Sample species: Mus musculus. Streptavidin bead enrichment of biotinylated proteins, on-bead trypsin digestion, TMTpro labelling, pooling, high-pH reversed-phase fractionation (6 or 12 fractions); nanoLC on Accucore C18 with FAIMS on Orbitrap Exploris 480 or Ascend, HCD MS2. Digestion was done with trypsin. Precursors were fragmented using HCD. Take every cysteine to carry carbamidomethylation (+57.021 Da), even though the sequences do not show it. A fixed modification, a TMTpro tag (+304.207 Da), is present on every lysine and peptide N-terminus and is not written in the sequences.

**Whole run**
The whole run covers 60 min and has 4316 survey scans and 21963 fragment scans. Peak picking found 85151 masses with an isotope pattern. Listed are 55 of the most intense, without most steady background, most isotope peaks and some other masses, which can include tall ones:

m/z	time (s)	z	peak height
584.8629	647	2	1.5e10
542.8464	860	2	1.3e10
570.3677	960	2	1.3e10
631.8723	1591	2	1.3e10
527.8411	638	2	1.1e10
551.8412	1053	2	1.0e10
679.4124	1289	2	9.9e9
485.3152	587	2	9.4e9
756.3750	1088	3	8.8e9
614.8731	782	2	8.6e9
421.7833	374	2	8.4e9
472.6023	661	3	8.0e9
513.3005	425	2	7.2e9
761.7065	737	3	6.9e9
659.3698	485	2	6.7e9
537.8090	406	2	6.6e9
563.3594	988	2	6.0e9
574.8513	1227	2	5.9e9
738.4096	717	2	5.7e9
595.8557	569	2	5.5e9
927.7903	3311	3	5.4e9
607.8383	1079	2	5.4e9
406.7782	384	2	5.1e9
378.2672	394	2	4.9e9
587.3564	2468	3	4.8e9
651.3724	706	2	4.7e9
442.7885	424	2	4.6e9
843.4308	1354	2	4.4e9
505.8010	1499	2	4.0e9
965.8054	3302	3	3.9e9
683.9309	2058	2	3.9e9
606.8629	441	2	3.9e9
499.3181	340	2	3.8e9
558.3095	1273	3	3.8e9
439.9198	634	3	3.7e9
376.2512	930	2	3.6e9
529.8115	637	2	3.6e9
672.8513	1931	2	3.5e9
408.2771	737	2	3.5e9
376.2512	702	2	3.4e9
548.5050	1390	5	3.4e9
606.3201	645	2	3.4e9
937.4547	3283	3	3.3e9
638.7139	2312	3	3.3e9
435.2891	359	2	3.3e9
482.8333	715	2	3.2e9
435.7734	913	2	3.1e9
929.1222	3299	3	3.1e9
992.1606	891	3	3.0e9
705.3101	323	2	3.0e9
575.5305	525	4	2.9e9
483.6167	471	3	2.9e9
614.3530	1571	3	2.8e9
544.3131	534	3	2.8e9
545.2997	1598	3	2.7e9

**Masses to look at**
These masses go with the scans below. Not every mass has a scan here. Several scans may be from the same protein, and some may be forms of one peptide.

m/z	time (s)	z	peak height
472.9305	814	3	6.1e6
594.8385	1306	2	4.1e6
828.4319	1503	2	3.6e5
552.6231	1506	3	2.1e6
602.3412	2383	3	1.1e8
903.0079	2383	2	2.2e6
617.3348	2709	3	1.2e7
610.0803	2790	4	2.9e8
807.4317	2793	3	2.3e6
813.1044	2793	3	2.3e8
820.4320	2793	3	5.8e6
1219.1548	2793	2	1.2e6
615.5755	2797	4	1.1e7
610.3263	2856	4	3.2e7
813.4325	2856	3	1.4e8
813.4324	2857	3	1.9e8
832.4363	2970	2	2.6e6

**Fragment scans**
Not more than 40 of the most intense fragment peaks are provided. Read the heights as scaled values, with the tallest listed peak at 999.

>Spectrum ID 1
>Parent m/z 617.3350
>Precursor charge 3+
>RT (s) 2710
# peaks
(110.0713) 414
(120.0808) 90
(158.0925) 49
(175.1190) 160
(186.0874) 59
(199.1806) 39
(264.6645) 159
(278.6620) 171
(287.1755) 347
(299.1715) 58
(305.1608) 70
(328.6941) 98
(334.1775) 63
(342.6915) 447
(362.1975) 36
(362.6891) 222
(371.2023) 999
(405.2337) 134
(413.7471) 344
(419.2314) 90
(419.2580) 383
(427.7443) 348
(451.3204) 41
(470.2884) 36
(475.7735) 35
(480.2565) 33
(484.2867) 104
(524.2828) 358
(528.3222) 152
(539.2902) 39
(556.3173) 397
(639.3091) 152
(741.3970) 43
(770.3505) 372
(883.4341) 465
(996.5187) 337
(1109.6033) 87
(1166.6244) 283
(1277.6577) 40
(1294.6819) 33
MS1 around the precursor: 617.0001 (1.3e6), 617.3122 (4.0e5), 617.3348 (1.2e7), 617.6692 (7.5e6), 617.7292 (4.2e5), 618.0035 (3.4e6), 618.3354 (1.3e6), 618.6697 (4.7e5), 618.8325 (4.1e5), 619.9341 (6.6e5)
Annotated peaks: y1 +R 175.1190; y4 +TTF 524.2828; y5 +D 639.3091; y6 +M 770.3505; y7 +L 883.4341; y8 +L 996.5187; y9 +L 1109.6033; y10 +G 1166.6244; y11 +Q 1294.6819; b1 +N 419.2580; b2 +H 556.3173; b2++ 278.6620; b3++ +Q 342.6915; b4 +G 741.3970; b4++ 371.2023; b5++ +L 427.7443; b6++ +L 484.2867; y1-NH3 158.0925; y2-NH3 305.1608; y11-NH3 1277.6577; b2-NH3 539.2902; b3-NH3++ 334.1775; b4-H2O++ 362.1975; b4-NH3++ 362.6891; b5-NH3++ 419.2314; b6-NH3++ 475.7735; a2 528.3222; int. QG 186.0874; int. QGL 299.1715; imm H 110.0713; imm F 120.0808
Shortlist:
- NHQGLLLMDTTFR | 0.99

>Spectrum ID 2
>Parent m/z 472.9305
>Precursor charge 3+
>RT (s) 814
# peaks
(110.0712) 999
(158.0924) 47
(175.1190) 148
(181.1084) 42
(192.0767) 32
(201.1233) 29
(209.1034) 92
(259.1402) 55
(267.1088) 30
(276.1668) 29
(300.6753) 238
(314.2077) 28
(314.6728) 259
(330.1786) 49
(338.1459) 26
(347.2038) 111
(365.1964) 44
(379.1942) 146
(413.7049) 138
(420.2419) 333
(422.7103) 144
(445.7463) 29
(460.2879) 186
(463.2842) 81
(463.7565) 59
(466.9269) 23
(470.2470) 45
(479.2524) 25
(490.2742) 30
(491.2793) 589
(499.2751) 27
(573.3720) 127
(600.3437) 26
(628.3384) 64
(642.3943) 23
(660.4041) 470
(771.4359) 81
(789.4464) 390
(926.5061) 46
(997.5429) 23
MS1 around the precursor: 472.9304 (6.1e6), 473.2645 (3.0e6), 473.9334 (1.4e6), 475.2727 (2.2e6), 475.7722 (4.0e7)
Annotated peaks: y1 +R 175.1190; y2 +T 276.1668; y3 +A 347.2038; y4 +L 460.2879; y5 +L 573.3720; y6 +S 660.4041; y7 +Q[Deamidated] 789.4464; y8 +H 926.5061; y8++ 463.7565; y9 +A 997.5429; y9++ 499.2751; b1 +D 420.2419; b2 +A 491.2793; b3 +H 628.3384; b3++ 314.6728; b4++ +Q[Deamidated] 379.1942; b5++ +S 422.7103; b6++ +L 479.2524; y1-NH3 158.0924; y2-NH3 259.1402; y3-NH3 330.1786; y6-H2O 642.3943; y7-H2O 771.4359; y9-H2O++ 490.2742; b5-H2O++ 413.7049; b6-H2O++ 470.2470; a2 463.2842; a3 600.3437; prec-H2O+++ 466.9269; int. AH-CO 181.1084; int. SL 201.1233; int. AH 209.1034; int. HQ[Deamidated] 267.1088; int. SLL 314.2077; int. AHQ[Deamidated] 338.1459; imm H 110.0712
Shortlist:
- DAHQ[Deamidated]SLLATR | 0.99

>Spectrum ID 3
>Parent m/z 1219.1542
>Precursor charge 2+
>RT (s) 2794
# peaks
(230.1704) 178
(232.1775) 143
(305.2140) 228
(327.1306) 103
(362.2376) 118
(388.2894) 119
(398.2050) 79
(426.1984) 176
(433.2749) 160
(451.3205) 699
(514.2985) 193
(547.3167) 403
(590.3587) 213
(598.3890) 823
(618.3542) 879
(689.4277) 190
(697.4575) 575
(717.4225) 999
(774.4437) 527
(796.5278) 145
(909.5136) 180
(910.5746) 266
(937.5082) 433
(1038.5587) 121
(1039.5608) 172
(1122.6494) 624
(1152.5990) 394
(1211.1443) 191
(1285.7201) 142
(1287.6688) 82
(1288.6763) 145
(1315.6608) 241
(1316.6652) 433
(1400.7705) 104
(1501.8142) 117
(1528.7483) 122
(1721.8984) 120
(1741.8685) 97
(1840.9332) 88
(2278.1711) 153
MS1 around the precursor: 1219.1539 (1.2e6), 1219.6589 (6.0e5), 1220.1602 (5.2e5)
Annotated peaks: y1 +K 451.3205; y2 +F 598.3890; y3 +V 697.4575; y4 +V 796.5278; y5 +N 910.5746; y7 +PD 1122.6494; y8 +Y 1285.7201; b1 +G 362.2376; b2 +A 433.2749; b3 +N 547.3167; b4 +A 618.3542; b5 +V 717.4225; b6 +G 774.4437; b7 +Y 937.5082; b8 +T 1038.5587; b9 +N 1152.5990; b10 +Y 1315.6608; a4 590.3587; a5 689.4277; a7 909.5136; a10 1287.6688; int. PDN 327.1306; int. PDNV 426.1984; tag ion 305.2140
Shortlist:
- GANAVGYTNYPDNVVFK | 0.99

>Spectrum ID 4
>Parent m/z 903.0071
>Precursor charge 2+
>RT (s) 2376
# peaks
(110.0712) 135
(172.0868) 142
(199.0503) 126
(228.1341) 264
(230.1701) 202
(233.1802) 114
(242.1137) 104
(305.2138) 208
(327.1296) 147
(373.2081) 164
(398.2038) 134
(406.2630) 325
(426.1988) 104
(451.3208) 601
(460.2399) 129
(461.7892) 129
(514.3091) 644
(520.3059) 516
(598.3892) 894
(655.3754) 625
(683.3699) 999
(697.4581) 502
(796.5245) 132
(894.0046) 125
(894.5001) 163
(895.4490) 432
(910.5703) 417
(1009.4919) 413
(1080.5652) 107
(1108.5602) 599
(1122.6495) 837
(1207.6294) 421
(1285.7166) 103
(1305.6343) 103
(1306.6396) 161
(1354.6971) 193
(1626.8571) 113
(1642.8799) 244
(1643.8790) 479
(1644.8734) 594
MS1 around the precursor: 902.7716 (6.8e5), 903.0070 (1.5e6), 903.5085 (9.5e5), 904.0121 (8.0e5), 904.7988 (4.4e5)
Against scan 3, the neutral mass is about 632.29 Da lighter. Shared peaks include that scan's y1, y2, y3, y4, y5, y7 and y8. Moved by the same mass: that scan's b8 to 406.2630 (b1 here), b9 to 520.3059 (b2 here), b10 to 683.3699 (b3 here).
Annotated peaks: y1 +K 451.3208; y2 +F 598.3892; y3 +V 697.4581; y4 +V 796.5245; y5 +N 910.5703; y7 +PD 1122.6495; y8 +Y 1285.7166; b1 +T 406.2630; b2 +N 520.3059; b3 +Y 683.3699; b5 +PD 895.4490; b6 +N 1009.4919; b7 +V 1108.5602; b8 +V 1207.6294; b9 +F 1354.6971; a3 655.3754; a7 1080.5652; prec-H2O++ 894.0046; prec-NH3++ 894.5001; int. PDN 327.1296; int. PDNV 426.1988; tag ion 305.2138
Shortlist:
- TNYPDNVVFK | 0.99

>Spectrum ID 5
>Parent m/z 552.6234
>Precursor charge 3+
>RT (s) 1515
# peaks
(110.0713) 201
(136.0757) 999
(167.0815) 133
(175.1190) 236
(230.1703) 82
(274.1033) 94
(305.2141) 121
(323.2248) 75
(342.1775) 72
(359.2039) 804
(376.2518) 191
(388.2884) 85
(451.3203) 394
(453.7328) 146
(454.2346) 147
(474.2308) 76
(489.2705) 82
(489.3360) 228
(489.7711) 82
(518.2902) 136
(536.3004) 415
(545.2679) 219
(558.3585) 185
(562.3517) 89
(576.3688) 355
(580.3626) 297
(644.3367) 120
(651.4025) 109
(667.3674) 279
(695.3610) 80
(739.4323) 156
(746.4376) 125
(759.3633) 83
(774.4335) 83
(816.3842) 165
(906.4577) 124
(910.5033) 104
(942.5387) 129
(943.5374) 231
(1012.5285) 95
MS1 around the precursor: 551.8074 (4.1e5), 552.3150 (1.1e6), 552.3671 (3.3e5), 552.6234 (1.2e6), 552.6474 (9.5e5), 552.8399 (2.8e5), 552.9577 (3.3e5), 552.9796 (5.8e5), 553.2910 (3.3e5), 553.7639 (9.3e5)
Annotated peaks: y1 +R 175.1190; y3 +PS 359.2039; y4 +D 474.2308; y5 +A 545.2679; y6 +V 644.3367; y7 +D 759.3633; y8 +G 816.3842; b1 +A 376.2518; b2 +I 489.3360; b3 +S 576.3688; b4 +Y 739.4323; b7 +TGD 1012.5285; y3-NH3 342.1775; b3-H2O 558.3585; int. TGD 274.1033; imm Y 136.0757; tag ion 305.2141
Shortlist:
- AISYTGDVADPSR | 0.99

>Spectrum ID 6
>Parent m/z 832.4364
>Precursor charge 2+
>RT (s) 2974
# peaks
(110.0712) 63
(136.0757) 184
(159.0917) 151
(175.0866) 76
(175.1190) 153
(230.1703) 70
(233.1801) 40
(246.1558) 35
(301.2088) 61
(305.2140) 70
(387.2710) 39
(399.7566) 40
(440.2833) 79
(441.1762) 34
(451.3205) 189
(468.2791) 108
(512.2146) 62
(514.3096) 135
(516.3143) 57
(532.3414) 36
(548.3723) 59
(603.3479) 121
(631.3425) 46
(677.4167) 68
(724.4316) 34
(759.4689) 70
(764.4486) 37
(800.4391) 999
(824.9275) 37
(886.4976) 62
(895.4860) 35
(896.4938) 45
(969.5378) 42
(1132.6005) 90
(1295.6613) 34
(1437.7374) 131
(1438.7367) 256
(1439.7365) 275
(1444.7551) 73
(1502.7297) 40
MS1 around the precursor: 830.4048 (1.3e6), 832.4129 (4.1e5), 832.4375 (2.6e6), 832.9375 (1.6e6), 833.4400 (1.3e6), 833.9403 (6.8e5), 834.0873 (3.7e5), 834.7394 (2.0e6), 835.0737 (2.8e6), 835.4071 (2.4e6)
Annotated peaks: y1 +R 175.1190; y3 +LV 387.2710; y4 +E 516.3143; y8 886.4976; b1 +Y 468.2791; b2 +Y 631.3425; y9-CH4SO 969.5378; y10-CH4SO 1132.6005; a1 440.2833; a2 603.3479; prec-CH4SO++ 800.4391; imm Y 136.0757; tag ion 305.2140
Shortlist:
- YYM[Oxidation]GLAEELVR | 0.85

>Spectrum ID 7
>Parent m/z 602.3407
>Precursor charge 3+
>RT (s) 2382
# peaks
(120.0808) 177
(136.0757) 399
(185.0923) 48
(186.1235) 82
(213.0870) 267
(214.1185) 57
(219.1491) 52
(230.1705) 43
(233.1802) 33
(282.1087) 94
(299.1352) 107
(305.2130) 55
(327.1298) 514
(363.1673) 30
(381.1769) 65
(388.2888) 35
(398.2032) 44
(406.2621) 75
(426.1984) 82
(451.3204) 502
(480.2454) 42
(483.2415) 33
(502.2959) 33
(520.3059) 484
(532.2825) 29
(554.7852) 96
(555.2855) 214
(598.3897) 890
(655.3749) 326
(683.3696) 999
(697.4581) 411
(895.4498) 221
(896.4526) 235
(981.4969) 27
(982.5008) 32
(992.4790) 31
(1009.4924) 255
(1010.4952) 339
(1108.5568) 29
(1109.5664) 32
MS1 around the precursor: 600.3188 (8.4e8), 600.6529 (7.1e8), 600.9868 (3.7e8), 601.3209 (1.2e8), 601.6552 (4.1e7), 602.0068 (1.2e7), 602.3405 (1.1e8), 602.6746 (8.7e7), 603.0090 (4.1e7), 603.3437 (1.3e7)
Same neutral mass as scan 4, in a different charge state and at about the same time. Recurring here: scan 4's b2, b3, b5, b6, b7, y1, y2 and y3.
Annotated peaks: y1 +K 451.3204; y2 +F 598.3897; y3 +V 697.4581; b1 +T 406.2621; b2 +N 520.3059; b3 +Y 683.3696; b5 +PD 895.4498; b6 +N 1009.4924; b7 +V 1108.5568; b2-H2O 502.2959; a3 655.3749; a6 981.4969; int. PD-CO 185.0923; int. NV-CO 186.1235; int. PD 213.0870; int. NV 214.1185; int. PDN 327.1298; int. PDNV 426.1984; imm F 120.0808; imm Y 136.0757; tag ion 305.2130; b5 M+1 896.4526; a6 M+1 982.5008; b7 M+1 1109.5664
Shortlist:
- TNYPDNVVFK | 0.99

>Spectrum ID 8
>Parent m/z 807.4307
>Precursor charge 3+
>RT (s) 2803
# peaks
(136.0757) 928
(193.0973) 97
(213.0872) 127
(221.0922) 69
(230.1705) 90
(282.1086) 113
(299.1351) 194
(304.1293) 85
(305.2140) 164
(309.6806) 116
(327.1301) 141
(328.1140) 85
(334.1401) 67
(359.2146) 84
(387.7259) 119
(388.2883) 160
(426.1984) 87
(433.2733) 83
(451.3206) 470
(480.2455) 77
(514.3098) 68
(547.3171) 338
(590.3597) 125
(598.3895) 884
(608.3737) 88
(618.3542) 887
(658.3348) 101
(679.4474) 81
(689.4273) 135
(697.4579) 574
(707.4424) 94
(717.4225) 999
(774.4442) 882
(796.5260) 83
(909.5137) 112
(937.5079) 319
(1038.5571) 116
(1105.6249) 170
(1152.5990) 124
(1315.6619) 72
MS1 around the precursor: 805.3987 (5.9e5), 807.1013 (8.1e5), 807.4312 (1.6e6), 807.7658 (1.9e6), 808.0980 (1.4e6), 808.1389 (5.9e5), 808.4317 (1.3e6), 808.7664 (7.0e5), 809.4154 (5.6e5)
Annotated peaks: no ion series assigned
Shortlist: unidentified

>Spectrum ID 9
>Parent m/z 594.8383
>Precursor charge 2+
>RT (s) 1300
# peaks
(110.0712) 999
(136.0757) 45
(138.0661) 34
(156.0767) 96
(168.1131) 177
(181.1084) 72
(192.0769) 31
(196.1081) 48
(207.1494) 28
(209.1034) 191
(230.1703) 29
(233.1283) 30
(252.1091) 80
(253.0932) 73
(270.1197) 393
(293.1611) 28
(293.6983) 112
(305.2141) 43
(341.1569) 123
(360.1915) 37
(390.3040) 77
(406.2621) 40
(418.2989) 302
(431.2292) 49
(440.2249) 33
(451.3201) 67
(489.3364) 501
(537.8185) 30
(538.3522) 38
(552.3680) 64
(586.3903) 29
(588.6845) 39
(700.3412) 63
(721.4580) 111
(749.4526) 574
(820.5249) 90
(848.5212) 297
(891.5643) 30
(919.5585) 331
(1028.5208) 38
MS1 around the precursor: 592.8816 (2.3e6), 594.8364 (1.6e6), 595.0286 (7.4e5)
Annotated peaks: y2 +HN 270.1197; y3 +A 341.1569; y4 +V 440.2249; y6 +PY 700.3412; b1 +I 418.2989; b2 +A 489.3364; b3 +P 586.3903; b4 +Y 749.4526; b5 +V 848.5212; b6 +A 919.5585; y2-H2O 252.1091; y2-NH3 253.0932; a1 390.3040; a4 721.4580; a5 820.5249; a6 891.5643; int. AH-CO 181.1084; int. AH 209.1034; int. PYV 360.1915; int. APYV 431.2292; imm H 110.0712; imm Y 136.0757; tag ion 305.2141
Shortlist:
- IAPYVAHN | 0.99

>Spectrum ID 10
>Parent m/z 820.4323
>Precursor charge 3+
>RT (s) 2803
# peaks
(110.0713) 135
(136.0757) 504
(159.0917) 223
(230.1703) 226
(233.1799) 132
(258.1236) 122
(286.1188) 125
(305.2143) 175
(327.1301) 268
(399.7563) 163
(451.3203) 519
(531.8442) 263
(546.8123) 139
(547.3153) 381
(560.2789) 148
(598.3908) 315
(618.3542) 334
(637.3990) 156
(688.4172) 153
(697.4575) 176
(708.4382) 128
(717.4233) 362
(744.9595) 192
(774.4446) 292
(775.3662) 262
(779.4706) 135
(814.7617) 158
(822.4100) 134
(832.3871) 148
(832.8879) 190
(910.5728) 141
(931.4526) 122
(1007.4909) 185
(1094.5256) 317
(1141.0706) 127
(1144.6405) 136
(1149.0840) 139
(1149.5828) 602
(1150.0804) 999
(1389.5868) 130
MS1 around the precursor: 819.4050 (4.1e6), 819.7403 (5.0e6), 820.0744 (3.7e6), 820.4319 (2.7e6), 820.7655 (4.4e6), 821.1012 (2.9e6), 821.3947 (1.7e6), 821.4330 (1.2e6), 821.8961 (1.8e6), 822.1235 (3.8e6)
Against scan 3, this peptide measures about 21.98 Da heavier. The peaks in common include scan 3's b3, b4, b5, b6, y1, y2, y3 and y5. Moved by the same mass: that scan's y7 to 1144.6405.
Annotated peaks: y1 +K 451.3203; y2 +F 598.3908; y3 +V 697.4575; y5 +NV 910.5728; y7 +PD[Cation:Na] 1144.6405; b3 +GAN 547.3153; b4 +A 618.3542; b5 +V 717.4233; b6 +G 774.4446; prec-NH3+++ 814.7617; imm Y 136.0757; tag ion 305.2143
Shortlist:
- GANAVGYTNYPDNVVFK with a sodium ion in place of a proton (+21.982 Da) (unlocalised) | 0.90

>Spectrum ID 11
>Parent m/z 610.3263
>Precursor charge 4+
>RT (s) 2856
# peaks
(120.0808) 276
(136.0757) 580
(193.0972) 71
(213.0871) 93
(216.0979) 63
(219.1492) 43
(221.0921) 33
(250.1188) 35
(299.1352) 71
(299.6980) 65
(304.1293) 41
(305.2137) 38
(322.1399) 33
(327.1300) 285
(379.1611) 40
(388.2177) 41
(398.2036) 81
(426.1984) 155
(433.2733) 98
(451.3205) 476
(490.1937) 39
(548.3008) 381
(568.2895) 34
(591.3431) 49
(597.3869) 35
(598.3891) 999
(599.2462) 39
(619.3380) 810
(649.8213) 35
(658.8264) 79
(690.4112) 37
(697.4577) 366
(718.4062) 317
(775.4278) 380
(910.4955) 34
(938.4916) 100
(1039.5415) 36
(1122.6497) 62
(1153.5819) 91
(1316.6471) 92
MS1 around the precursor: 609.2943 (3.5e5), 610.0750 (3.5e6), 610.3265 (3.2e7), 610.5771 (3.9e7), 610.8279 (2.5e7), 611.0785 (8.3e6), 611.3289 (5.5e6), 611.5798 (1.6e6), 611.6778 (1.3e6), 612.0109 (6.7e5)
Against scan 3, this peptide measures about 0.98 Da heavier. The peaks in common include scan 3's b2, y1, y2, y3 and y7. Shifted by that mass: scan 3's b3 to 548.3008, b4 to 619.3380, b5 to 718.4062, b6 to 775.4278, b7 to 938.4916.
Annotated peaks: y1 +K 451.3205; y2 +F 598.3891; y2++ 299.6980; y3 +V 697.4577; y7 1122.6497; b2 +GA 433.2733; b3 +N[Deamidated] 548.3008; b4 +A 619.3380; b5 +V 718.4062; b6 +G 775.4278; b7 +Y 938.4916; b8 +T 1039.5415; b9 +N 1153.5819; b10 +Y 1316.6471; a4 591.3431; a5 690.4112; a7 910.4955; int. GY-CO 193.0972; int. PD 213.0871; int. TN 216.0979; int. GY 221.0921; int. GYT-H2O 304.1293; int. GYT 322.1399; int. PDN 327.1300; int. YTN 379.1611; int. PDNV 426.1984; int. NYPD 490.1937; imm F 120.0808; imm Y 136.0757; tag ion 305.2137
Shortlist:
- GAN[Deamidated]AVGYTNYPDNVVFK | 0.99

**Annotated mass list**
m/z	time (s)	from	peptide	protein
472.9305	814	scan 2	DAHQ[Deamidated]SLLATR	Pc
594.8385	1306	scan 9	IAPYVAHN	Pc
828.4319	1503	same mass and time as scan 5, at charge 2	AISYTGDVADPSR	Pc
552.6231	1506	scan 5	AISYTGDVADPSR	Pc
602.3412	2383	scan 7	TNYPDNVVFK	Pc
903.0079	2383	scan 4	TNYPDNVVFK	Pc
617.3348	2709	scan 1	NHQGLLLMDTTFR	Pc
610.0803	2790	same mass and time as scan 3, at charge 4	GANAVGYTNYPDNVVFK	Pc
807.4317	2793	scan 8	unlabelled	-
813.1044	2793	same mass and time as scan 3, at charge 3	GANAVGYTNYPDNVVFK	Pc
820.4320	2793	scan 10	GANAVGYTNYPDNVVFK with a sodium ion in place of a proton (+21.982 Da) (unlocalised)	Pc
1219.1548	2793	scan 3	GANAVGYTNYPDNVVFK	Pc
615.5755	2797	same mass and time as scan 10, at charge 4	GANAVGYTNYPDNVVFK with a sodium ion in place of a proton (+21.982 Da); the site is not settled	Pc
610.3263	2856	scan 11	GAN[Deamidated]AVGYTNYPDNVVFK	Pc
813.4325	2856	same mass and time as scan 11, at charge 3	GAN[Deamidated]AVGYTNYPDNVVFK	Pc
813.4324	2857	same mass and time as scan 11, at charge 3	GAN[Deamidated]AVGYTNYPDNVVFK	Pc
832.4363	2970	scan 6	YYM[Oxidation]GLAEELVR	Pc

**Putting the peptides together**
- Scans 1, 2, 3, 4, 5, 6, 7, 9, 10 and 11: 7 peptides of Pyruvate carboxylase, mitochondrial (Pc, Q05920). These scans cover residues 559-581, 590-597, 645-661, 703-715 and 722-732 of its 1178 residues.